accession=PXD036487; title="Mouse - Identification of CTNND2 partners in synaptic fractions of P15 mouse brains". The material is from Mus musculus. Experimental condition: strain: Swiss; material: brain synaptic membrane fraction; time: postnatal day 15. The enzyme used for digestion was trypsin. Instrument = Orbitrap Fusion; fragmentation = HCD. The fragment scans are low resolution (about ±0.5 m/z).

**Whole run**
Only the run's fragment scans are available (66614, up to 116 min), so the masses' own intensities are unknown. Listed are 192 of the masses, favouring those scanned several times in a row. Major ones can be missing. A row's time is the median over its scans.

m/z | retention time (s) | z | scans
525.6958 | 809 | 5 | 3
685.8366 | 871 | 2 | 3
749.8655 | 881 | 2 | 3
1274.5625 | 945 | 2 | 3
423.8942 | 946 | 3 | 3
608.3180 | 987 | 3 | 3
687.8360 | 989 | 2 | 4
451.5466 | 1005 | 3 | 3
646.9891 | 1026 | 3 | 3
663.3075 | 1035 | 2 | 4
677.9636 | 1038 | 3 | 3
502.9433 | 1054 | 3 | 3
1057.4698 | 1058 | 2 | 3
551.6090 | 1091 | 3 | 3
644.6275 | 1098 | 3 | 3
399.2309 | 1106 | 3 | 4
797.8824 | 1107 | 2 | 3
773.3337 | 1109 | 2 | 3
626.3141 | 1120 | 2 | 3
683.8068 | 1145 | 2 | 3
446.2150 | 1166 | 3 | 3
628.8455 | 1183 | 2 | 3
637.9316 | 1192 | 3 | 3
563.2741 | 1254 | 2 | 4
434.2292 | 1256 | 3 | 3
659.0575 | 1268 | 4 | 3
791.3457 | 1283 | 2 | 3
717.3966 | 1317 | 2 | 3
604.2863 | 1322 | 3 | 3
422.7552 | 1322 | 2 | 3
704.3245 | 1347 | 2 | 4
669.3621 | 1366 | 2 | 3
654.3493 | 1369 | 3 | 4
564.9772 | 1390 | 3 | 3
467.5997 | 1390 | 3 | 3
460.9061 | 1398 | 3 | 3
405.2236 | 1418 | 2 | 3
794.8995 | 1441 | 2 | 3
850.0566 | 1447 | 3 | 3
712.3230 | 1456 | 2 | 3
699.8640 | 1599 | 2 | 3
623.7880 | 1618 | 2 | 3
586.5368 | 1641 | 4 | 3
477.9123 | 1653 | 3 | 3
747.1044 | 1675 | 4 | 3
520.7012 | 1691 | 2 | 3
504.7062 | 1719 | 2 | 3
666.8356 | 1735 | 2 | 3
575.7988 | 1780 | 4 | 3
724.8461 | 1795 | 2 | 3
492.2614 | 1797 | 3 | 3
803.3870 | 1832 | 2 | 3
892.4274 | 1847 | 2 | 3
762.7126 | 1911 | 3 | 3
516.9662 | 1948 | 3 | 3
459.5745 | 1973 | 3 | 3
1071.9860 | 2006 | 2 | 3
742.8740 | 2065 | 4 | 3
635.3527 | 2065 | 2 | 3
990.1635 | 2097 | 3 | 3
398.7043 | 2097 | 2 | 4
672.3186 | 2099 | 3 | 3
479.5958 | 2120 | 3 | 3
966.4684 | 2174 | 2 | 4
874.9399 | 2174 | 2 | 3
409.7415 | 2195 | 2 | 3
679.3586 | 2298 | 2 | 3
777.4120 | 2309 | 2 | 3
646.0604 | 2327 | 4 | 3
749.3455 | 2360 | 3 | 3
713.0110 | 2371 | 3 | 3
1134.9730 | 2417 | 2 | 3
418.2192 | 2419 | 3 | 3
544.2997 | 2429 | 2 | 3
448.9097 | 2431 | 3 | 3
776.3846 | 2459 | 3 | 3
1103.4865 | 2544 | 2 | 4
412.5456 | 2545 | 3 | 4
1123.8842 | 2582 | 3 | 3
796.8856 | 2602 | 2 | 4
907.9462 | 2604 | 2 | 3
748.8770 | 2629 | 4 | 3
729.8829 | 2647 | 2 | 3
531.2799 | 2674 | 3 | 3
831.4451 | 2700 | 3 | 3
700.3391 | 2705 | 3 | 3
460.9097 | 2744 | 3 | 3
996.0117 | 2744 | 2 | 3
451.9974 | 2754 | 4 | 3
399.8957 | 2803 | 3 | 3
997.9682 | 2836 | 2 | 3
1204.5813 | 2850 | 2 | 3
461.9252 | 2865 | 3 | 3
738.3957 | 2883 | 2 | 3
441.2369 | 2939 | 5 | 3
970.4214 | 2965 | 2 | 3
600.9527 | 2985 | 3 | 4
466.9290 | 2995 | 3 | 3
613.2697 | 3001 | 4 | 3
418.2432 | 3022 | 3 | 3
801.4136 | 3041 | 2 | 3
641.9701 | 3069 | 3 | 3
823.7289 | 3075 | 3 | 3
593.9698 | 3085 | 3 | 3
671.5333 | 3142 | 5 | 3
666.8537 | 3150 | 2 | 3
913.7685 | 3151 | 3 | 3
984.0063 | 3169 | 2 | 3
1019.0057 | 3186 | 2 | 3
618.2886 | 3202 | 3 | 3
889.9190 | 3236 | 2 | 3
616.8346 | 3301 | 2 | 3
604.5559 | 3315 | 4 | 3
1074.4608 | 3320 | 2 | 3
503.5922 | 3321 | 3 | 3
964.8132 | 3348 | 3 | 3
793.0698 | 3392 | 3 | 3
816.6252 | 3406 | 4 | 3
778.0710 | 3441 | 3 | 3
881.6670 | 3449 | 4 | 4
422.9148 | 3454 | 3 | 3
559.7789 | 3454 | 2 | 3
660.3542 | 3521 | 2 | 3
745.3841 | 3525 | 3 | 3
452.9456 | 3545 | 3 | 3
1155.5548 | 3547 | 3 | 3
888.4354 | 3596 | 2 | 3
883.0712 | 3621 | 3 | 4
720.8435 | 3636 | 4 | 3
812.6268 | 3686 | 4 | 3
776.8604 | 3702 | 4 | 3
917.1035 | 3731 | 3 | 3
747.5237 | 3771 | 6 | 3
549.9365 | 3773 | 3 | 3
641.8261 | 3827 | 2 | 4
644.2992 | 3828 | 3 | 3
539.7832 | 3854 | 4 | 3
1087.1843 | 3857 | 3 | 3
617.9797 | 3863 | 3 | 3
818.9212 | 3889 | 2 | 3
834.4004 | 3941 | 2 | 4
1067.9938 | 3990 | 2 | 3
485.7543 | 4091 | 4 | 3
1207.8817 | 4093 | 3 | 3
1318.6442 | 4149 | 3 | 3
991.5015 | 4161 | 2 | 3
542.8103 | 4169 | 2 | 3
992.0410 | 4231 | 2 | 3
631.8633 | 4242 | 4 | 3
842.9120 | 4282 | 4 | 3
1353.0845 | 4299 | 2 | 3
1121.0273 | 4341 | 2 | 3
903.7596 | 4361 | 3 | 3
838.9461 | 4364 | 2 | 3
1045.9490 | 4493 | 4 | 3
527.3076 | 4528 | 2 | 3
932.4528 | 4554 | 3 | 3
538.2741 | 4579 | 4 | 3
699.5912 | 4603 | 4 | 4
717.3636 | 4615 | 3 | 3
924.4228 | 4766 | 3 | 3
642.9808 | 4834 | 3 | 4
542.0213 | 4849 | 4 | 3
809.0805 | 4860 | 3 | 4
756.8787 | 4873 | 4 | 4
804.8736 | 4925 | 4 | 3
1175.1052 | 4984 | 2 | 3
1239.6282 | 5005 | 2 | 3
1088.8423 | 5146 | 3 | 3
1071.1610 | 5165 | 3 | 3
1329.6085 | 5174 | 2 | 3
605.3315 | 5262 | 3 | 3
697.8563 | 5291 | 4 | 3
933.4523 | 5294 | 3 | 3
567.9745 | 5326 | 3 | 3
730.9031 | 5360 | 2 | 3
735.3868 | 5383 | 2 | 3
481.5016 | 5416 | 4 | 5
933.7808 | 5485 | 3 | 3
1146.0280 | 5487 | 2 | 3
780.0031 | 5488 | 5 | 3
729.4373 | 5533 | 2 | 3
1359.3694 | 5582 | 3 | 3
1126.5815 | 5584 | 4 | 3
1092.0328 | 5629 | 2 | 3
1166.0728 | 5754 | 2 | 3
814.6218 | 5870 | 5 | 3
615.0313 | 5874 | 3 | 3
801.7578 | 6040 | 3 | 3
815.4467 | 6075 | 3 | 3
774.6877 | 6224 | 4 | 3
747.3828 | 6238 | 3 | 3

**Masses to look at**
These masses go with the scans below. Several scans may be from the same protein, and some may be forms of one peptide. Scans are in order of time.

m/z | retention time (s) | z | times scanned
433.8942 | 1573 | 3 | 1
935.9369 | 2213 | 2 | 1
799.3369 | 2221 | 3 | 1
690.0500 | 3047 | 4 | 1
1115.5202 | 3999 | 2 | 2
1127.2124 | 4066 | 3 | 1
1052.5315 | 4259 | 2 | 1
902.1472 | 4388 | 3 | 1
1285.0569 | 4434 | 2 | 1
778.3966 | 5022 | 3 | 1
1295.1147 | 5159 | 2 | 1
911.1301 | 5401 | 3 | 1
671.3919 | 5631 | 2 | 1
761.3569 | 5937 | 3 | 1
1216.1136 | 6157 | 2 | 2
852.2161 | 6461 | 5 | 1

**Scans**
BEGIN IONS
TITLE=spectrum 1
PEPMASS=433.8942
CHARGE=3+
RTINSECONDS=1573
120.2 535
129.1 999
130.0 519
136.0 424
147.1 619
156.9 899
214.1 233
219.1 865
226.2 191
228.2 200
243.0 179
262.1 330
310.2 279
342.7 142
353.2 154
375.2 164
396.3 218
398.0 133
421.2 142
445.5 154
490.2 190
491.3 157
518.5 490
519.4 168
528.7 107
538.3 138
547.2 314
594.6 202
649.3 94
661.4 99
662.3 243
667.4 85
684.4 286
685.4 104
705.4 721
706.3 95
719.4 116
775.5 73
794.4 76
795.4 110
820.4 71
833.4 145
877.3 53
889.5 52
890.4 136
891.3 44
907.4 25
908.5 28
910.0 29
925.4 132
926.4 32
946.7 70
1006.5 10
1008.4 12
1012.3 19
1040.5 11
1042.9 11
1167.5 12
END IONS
What each peak is:
y1 +K	147.1
y2 +D	262.1
y4 +DI	490.2
y5 +G	547.2
y6 +H	684.4
y6++	342.7
y1-H2O	129.1
y7-H2O	794.4
y7-NH3	795.4
a2	219.1
y3 or b3	375.2
y8 or b8	925.4
F immonium	120.2
y6 M+1	685.4
Ranking:
1) FVQLQHGDIDK (confidence 99%)

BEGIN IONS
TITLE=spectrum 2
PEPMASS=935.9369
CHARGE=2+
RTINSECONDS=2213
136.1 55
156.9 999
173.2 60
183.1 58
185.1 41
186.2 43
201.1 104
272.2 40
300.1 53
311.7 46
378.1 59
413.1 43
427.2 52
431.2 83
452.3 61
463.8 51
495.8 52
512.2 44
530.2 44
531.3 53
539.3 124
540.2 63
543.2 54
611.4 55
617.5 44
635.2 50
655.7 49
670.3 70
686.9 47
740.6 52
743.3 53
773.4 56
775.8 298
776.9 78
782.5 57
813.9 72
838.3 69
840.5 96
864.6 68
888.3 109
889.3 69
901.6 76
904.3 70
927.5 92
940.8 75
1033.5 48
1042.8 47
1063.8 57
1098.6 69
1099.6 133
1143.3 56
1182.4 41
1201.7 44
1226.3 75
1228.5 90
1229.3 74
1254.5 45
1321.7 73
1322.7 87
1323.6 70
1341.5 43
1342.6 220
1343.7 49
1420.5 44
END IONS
What each peak is:
y4	452.3
y5 +S	539.3
y11	1098.6
y13 +NE	1341.5
b2 +LS	201.1
b4 +ET	431.2
b5 +V	530.2
b7 +NE	773.4
b2-H2O	183.1
b4-H2O	413.1
b12-H2O	1201.7
a2	173.2
Ranking:
1) LSETVNEGTSNSLSTCTK (confidence 90%)

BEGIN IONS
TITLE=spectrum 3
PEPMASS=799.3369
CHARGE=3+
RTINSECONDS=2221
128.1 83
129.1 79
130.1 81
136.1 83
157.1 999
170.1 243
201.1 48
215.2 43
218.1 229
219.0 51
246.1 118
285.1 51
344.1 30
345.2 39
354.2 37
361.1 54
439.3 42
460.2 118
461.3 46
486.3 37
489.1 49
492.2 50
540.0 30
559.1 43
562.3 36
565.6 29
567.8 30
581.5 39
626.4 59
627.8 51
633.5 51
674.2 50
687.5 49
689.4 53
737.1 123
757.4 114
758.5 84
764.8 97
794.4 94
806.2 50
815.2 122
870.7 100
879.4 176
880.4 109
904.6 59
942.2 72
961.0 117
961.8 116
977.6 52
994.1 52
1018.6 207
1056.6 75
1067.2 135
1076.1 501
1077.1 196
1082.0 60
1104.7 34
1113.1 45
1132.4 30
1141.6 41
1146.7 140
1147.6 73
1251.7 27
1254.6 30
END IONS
What each peak is:
y4	460.2
y10	1251.7
y10++	626.4
y12++ +FD	757.4
y13++ +D	815.2
y14++ +E	879.4
y15++ +Y	961.0
y16++ +D	1018.6
y17++ +D	1076.1
y18++ +M	1141.6
b2 +NM	246.1
b3 +D	361.1
y1-NH3	130.1
y3-H2O	345.2
y17-H2O++	1067.2
b3-NH3	344.1
a2	218.1
y14-H2O++ or y14-NH3++	870.7
Y immonium	136.1
y4 M+1	461.3
Ranking:
1) NMDDYEDFDEKRNTYPSEK (confidence 99%)

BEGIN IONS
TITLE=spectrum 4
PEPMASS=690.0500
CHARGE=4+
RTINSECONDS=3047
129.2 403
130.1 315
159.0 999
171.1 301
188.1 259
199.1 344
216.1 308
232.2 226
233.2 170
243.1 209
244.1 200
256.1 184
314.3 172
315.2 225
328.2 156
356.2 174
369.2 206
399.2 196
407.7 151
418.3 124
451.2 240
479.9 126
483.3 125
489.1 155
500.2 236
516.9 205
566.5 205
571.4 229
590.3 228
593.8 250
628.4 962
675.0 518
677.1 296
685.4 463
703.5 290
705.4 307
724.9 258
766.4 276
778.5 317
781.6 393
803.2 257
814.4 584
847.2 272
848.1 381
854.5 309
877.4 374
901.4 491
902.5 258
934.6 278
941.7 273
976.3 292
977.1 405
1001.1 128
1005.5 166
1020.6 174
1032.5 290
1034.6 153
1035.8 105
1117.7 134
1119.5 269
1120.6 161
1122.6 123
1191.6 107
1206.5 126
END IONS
What each peak is:
y2 +GR	232.2
y3 +H	369.2
y4 +M	500.2
y5 +A	571.4
y6 +G	628.4
y7 +W	814.4
y7++	407.7
y8 +S	901.4
y8++	451.2
y9 +M	1032.5
y9++	516.9
y10 +S	1119.5
y13++ +GTA	675.0
y23+++	848.1
y24+++ +S	877.4
b2 +QS	216.1
b12++	705.4
y19-H2O++	1020.6
b2-NH3	199.1
b11-NH3	1206.5
b16-H2O++	854.5
a2	188.1
y4-NH3 or b8++	483.3
b13-H2O++ or y20+++	724.9
W immonium	159.0
y8 M+1	902.5
y10 M+1	1120.6
Ranking:
1) QSPWSNHQNSGWGTASMSWGAMHGR (confidence 99%)

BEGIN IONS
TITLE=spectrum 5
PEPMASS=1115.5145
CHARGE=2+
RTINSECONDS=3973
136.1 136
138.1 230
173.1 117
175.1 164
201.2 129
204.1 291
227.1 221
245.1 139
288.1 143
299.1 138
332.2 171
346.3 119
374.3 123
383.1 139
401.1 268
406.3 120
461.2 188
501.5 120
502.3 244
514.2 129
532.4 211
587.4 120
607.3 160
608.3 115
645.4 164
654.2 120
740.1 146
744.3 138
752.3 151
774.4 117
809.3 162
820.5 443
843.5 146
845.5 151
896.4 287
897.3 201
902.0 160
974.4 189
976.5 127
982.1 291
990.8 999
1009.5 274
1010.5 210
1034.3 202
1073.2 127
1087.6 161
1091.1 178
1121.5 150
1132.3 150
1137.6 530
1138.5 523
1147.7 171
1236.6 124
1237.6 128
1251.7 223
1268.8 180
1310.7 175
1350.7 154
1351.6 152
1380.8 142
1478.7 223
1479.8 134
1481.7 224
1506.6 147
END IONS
What each peak is:
y3 +NAK	332.2
y4 +E	461.2
y5 +A	532.4
y6 +L	645.4
y7 +E	774.4
y8 +A	845.5
y9 +E	974.4
y10 +Y	1137.6
y11 +V	1236.6
y12 +N	1350.7
y13 +Q	1478.7
y13++	740.1
y17++	990.8
y18++ +S	1034.3
b6	752.3
y12 M+1	1351.6
y13 M+1	1479.8
Ranking:
1) YSPEFQQNVYEAELAENAK (confidence 99%)

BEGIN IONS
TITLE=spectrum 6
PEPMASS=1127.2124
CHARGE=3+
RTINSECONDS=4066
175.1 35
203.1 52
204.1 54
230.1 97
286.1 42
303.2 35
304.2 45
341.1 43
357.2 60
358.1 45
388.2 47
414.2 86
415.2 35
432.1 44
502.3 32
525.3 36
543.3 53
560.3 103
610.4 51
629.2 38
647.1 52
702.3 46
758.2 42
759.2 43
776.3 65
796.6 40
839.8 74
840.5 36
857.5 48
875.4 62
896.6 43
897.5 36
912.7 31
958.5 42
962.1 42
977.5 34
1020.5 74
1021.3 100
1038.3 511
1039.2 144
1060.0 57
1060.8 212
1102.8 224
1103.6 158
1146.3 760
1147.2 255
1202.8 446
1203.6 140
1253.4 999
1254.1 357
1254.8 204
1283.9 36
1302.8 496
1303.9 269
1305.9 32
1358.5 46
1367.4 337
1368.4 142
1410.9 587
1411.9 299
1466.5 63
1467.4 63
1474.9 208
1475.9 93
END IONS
What each peak is:
y3 +GRR	388.2
y6++ +PVE	357.2
y15++	839.8
y19++	1038.3
y20++ +E	1102.8
y21++ +S	1146.3
y22++ +L	1202.8
y23++ +T	1253.4
y24++ +V	1302.8
y25++ +E	1367.4
y26++ +S	1410.9
y27++ +Q	1474.9
y29+++ +TQ	1060.0
b2 +SD	203.1
b3 +T	304.2
b4 +Q	432.1
b5 +Q	560.3
b6 +S	647.1
b7 +E	776.3
b8 +V	875.4
b3-H2O	286.1
b4-H2O	414.2
b5-NH3	543.3
b6-H2O	629.2
b7-H2O	758.2
b7-NH3	759.2
b8-H2O	857.5
b9-H2O	958.5
Ranking:
1) SDTQQSEVTLSEPSVLSSTSQFQAEPVEGRR (confidence 99%)

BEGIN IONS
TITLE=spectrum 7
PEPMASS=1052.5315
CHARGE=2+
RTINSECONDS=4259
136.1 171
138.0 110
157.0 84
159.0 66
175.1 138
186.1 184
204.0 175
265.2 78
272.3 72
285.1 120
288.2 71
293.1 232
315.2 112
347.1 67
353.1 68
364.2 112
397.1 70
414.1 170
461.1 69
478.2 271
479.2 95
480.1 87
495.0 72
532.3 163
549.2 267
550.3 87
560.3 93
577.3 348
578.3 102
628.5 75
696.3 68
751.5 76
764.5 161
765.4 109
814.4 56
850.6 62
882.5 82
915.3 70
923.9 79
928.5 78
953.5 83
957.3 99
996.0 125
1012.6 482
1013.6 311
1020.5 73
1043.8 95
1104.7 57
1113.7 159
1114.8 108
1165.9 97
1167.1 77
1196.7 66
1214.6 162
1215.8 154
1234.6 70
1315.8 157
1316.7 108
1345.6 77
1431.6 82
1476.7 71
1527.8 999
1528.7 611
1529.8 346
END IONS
What each peak is:
y1 +R	175.1
y5	628.5
y9	1012.6
y10 +T	1113.7
y11 +T	1214.6
y12 +T	1315.8
y14 +PD	1527.8
y14++	764.5
b2 +YE	293.1
b3 +A	364.2
b4 +N	478.2
b5 +V	577.3
b14	1476.7
y11-H2O	1196.7
b3-NH3	347.1
b4-NH3	461.1
b5-NH3	560.3
a2	265.2
a5	549.2
prec-H2O++	1043.8
b4 M+1	479.2
b5 M+1	578.3
y9 M+1	1013.6
y10 M+1	1114.8
y11 M+1	1215.8
y12 M+1	1316.7
y14 M+1	1528.7
Ranking:
1) YEANVPDTTTPGTELLQVR (confidence 99%)

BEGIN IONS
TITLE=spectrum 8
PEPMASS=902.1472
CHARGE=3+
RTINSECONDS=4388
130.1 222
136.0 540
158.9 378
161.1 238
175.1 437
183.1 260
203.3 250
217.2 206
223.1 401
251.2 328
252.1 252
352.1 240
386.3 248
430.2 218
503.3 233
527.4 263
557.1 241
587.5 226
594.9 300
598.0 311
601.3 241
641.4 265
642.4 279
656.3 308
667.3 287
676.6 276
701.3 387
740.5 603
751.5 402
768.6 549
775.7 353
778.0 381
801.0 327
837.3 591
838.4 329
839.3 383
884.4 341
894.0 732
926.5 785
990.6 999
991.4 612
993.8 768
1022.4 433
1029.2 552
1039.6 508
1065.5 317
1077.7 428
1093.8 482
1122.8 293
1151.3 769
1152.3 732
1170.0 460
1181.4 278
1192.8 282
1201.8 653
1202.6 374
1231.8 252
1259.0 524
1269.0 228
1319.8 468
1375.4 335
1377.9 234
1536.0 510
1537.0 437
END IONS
What each peak is:
y1 +R	175.1
y4 +AAL	430.2
y5 +P	527.4
y6 +N	641.4
y7 +V	740.5
y8 +V	839.3
y9 +S	926.5
y10 +I	1039.6
y15	1536.0
y15++	768.6
y16++ +H	837.3
y19++ +VTI	993.8
y20++ +A	1029.2
y21++ +E	1093.8
y22++ +D	1151.3
y23++ +T	1201.8
y24++ +N	1259.0
y23-H2O++	1192.8
b4-H2O	386.3
b7-H2O	701.3
a2	161.1
y15 M+1	1537.0
Ranking:
1) TSNTDEAVTIHPITGQISVVNPAALR (confidence 99%)

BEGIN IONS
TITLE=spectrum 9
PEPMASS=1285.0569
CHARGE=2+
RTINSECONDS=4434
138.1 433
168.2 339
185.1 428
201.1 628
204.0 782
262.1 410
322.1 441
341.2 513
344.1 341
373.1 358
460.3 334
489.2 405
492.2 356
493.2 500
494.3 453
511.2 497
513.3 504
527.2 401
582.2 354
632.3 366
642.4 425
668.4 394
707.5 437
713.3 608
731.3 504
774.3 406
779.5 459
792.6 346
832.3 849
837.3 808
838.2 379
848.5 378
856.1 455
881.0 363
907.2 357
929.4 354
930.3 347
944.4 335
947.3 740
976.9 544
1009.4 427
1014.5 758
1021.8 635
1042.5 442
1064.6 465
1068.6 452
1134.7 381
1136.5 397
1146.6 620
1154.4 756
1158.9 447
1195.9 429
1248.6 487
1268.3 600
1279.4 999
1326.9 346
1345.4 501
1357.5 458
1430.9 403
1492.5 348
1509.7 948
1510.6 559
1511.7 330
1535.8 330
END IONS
What each peak is:
y2 +NE	262.1
b2 +SL	201.1
b4 +GD	373.1
b8	731.3
b9 +T	832.3
b10 +D	947.3
b8-H2O	713.3
b10-H2O	929.4
Ranking:
1) SLGDSSLATDLPSAKDDFEEDNNE (confidence 90%)

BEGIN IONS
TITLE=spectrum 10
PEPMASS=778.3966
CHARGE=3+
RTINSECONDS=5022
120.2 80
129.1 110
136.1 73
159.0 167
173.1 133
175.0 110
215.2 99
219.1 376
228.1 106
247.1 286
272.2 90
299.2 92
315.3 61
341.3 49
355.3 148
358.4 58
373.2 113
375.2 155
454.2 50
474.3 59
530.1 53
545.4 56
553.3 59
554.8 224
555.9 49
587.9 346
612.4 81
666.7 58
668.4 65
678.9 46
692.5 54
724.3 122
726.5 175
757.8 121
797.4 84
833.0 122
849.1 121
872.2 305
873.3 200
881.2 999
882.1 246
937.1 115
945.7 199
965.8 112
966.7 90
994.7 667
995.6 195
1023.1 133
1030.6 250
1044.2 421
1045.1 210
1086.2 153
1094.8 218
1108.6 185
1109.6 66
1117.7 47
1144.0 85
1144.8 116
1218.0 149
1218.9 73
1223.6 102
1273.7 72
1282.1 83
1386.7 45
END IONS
What each peak is:
y1 +R	175.0
y9	1094.8
y10 +E	1223.6
y10++	612.4
y12++ +ID	726.5
y15++ +PPD	881.2
y15+++	587.9
y17++ +GL	965.8
y18++ +G	994.7
y19++ +V	1044.2
y20++ +F	1117.7
b2 +VF	247.1
y20-H2O++	1108.6
a2	219.1
a6	545.4
F immonium	120.2
Ranking:
1) VFVGGLPPDIDEDEITASFRR (confidence 99%)

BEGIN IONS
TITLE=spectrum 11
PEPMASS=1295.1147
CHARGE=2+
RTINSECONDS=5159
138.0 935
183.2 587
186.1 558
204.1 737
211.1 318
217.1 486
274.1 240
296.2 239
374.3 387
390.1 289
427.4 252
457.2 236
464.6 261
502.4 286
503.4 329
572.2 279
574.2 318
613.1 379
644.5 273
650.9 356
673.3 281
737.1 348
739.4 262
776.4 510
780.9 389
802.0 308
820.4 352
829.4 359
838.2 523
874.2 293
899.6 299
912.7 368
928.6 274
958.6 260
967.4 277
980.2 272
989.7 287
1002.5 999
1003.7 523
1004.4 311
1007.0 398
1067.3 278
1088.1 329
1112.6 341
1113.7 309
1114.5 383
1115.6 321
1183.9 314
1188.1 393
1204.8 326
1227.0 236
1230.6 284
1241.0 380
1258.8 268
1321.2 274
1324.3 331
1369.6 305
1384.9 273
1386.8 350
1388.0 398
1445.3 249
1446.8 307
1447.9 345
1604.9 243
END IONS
What each peak is:
y4	390.1
y5 +I	503.4
y8 +GSE	776.4
y10 +PE	1002.5
y14	1446.8
y16 +SA	1604.9
b5	574.2
b6 +Y	737.1
b7 +T	838.2
b2-H2O	217.1
b7-H2O	820.4
b8-H2O	967.4
y12 or b11	1230.6
y10 M+1	1003.7
y14 M+1	1447.9
Ranking:
1) FSEPLYTFSASEDLPEGSEIGSVK (confidence 99%)

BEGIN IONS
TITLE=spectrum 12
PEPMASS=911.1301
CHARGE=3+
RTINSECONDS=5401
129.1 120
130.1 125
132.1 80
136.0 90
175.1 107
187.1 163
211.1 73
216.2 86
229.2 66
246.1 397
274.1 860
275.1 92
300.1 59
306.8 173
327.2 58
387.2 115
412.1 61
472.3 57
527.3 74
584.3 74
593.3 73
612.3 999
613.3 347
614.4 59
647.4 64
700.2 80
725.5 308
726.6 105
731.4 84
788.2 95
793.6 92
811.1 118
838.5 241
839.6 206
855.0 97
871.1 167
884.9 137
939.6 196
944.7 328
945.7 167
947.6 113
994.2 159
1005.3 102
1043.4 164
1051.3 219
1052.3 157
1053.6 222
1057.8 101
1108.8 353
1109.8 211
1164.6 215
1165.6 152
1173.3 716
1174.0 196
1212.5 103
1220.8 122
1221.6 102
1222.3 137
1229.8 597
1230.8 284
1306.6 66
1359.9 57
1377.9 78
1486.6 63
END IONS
What each peak is:
y1 +R	175.1
y5	612.3
y5++	306.8
y6 +L	725.5
y7 +L	838.5
y8 +T	939.6
y9 +N	1053.6
y9++	527.3
y15++	871.1
y16++ +F	944.7
y17++ +V	994.2
y18++ +N	1051.3
y19++ +D	1108.8
y20++ +E	1173.3
b3 +SWI	387.2
b16++	947.6
a2	246.1
b2 or y2	274.1
b21-H2O++ or y21-H2O++	1220.8
y21++ or b21++	1229.8
y5 M+1	613.3
y6 M+1	726.6
Ranking:
1) SWIEDNVFRTDNNSNTLLPLQVR (confidence 99%)

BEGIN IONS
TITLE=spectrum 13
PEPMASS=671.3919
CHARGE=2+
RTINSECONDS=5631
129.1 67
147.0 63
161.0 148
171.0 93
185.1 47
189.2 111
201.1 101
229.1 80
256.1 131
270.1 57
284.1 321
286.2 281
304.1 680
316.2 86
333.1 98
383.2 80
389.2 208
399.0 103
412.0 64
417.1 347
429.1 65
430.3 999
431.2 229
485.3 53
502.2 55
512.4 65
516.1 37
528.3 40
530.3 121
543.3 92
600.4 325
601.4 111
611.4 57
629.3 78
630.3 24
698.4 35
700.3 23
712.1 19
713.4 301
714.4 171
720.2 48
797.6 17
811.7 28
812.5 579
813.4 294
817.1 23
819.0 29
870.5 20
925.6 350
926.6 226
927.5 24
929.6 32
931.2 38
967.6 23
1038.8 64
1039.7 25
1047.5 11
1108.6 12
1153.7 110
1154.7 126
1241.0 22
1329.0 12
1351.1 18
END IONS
What each peak is:
y1 +K	147.0
y2 +W	333.1
y3 +P	430.3
y4 +L	543.3
y5 +G	600.4
y6 +L	713.4
y7 +V	812.5
y8 +I	925.6
y10 +DL	1153.7
b2 +TS	189.2
b3 +D	304.1
b4 +L	417.1
b5 +I	530.3
b6 +V	629.3
y1-H2O	129.1
y2-NH3	316.2
b2-H2O	171.0
b3-H2O	286.2
b4-H2O	399.0
b5-H2O	512.4
b6-H2O	611.4
a2	161.0
a4	389.2
a5	502.2
y3 M+1	431.2
y5 M+1	601.4
b6 M+1	630.3
y6 M+1	714.4
y7 M+1	813.4
y8 M+1	926.6
Ranking:
1) TSDLIVLGLPWK (confidence 99%)

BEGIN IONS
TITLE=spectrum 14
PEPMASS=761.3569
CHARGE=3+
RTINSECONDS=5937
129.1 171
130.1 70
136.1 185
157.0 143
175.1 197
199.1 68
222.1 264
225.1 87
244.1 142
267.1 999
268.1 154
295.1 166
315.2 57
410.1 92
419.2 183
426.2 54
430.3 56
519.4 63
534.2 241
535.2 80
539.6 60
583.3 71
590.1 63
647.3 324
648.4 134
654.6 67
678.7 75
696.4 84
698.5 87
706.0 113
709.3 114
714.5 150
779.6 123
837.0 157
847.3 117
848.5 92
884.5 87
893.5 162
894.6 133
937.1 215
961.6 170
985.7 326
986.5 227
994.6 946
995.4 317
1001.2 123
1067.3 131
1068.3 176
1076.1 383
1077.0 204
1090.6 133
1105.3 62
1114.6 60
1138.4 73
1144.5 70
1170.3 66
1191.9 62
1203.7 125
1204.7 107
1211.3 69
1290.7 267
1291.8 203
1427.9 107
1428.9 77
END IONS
What each peak is:
y1 +R	175.1
y3 +IM	419.2
y4 +D	534.2
y5 +I	647.3
y7 +SL	847.3
y8 +N	961.6
y9 +E	1090.6
y10 +L	1203.7
y11 +S	1290.7
y12 +H	1427.9
y12++	714.5
y14++ +NM	837.0
y15++ +L	893.5
y16++ +S	937.1
y17++ +D	994.6
y18++ +Y	1076.1
b2 +MY	295.1
b3 +D	410.1
y1-H2O	157.0
y15-H2O++	884.5
y17-H2O++	985.7
b12-H2O++	709.3
a2	267.1
Y immonium	136.1
y4 M+1	535.2
y5 M+1	648.4
y10 M+1	1204.7
y11 M+1	1291.8
y12 M+1	1428.9
Ranking:
1) MYDSLNMHSLENSLIDIMR (confidence 99%)

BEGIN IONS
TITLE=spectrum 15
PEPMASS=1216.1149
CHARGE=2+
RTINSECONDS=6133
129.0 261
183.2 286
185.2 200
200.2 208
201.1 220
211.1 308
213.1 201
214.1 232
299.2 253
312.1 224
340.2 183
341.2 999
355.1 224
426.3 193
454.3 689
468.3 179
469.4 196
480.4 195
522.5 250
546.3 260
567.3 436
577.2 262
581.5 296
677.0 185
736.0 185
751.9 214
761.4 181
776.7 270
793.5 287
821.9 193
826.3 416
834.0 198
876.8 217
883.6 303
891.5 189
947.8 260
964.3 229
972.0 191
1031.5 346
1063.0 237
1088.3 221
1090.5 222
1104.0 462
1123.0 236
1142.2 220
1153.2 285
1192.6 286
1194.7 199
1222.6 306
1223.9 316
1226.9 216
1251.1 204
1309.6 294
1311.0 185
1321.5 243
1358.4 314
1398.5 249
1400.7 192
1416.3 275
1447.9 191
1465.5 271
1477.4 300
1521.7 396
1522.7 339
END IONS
What each peak is:
y6	826.3
y7 +G	883.6
y10 +PQN	1222.6
y11 +S	1309.6
y13 +PD	1521.7
y13++	761.4
y15++ +DD	876.8
b2 +VL	213.1
b3 +Q	341.2
b4 +L	454.3
b5 +I	567.3
b11-NH3	1192.6
a2	185.2
a4	426.3
y13 M+1	1522.7
Ranking:
1) VLQLILDDPDSPQNGPPYFFR (confidence 99%)

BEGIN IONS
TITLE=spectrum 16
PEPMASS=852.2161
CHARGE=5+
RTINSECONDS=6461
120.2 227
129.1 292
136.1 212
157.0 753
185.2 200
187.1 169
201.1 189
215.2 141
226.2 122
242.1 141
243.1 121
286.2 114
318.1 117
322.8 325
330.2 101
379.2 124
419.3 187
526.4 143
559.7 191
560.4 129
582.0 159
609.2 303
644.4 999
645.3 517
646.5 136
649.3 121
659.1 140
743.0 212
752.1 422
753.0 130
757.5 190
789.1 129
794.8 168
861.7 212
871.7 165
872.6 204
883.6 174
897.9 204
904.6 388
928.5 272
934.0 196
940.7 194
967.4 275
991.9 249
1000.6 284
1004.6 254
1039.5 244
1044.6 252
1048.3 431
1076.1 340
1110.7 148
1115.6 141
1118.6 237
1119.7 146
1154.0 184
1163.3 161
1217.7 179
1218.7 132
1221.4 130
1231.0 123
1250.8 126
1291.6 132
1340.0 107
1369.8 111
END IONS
What each peak is:
y3 +PFR	419.3
y5 +PK	644.4
y5++	322.8
y6 +I	757.5
y7 +F	904.6
y9 +DV	1118.6
y10 +V	1217.7
y10++	609.2
y11++ +V	659.1
y13++ +GE	752.1
y1-H2O	157.0
F immonium	120.2
Y immonium	136.1
y5 M+1	645.3
y9 M+1	1119.7
y10 M+1	1218.7
Ranking:
1) KVFVGRCTEDMTAEELQQFFCQYGEVVDVFIPKPFR as its M+1 isotope (confidence 30%)
2) KVFVGRCTEDMTAEELQQFFCQ[+0.9840]YGEVVDVFIPKPFR (confidence 25%)
3) KVFVGRCTEDMTAEELQ[+0.9840]QFFCQYGEVVDVFIPKPFR (confidence 15%)
4) KVFVGRCTEDMTAEELQQ[+0.9840]FFCQYGEVVDVFIPKPFR (confidence 15%)
The 1 Da shift has two readings: isotope or deamidation.

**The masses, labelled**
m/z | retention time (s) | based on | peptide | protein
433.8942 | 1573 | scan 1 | FVQLQHGDIDK | Cpeb2
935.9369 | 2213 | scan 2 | LSETVNEGTSNSLSTCTK | Ankrd17
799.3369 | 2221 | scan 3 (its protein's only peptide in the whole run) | NMDDYEDFDEKRNTYPSEK | Lmbrd2 (rests on one peptide)
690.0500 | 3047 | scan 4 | QSPWSNHQNSGWGTASMSWGAMHGR | Cpeb2
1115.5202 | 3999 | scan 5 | YSPEFQQNVYEAELAENAK | Fat2
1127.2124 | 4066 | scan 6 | SDTQQSEVTLSEPSVLSSTSQFQAEPVEGRR | Ank2 (or a close relative)
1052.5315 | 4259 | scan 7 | YEANVPDTTTPGTELLQVR | Fat2
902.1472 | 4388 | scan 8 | TSNTDEAVTIHPITGQISVVNPAALR | Fat2
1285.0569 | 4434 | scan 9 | SLGDSSLATDLPSAKDDFEEDNNE | Ank2
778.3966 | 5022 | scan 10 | VFVGGLPPDIDEDEITASFRR | Cpeb2 (or a close relative)
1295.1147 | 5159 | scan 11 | FSEPLYTFSASEDLPEGSEIGSVK | Fat2
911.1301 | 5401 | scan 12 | SWIEDNVFRTDNNSNTLLPLQVR | Cpeb2
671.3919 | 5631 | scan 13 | TSDLIVLGLPWK | Tardbp
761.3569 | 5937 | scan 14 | MYDSLNMHSLENSLIDIMR | Cpeb2
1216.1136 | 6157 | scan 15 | VLQLILDDPDSPQNGPPYFFR | Fat2
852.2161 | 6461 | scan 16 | KVFVGRCTEDMTAEELQQFFCQYGEVVDVFIPKPFR as its M+1 isotope (uncertain) | Tardbp

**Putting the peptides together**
- Scans 1, 4, 10, 12 and 14: 5 peptides of Cytoplasmic polyadenylation element-binding protein 2 (Cpeb2, Q812E0). These scans cover residues 54-78, 123-145, 178-196, 266-286 and 435-445 of its 521 residues. 1 of the peptides could also come from a close relative.
- Scans 5, 7, 8, 11 and 15: 5 peptides of Protocadherin Fat 2 (Fat2, Q5F226). These scans cover residues 1560-1578, 1909-1934, 2477-2495, 2692-2715 and 3447-3467 of its 4351 residues.
- Scans 6 and 9: 2 peptides of Isoform 3 of Ankyrin-2 (Ank2, Q8C8R3-3). These scans cover residues 979-1009 and 1027-1050 of its 1050 residues. 1 of the peptides could also come from a close relative.
- Scans 13 and 16: 2 peptides of TAR DNA-binding protein 43 (Tardbp, Q921F2). These scans cover residues 103-114 and 192-227 of its 414 residues.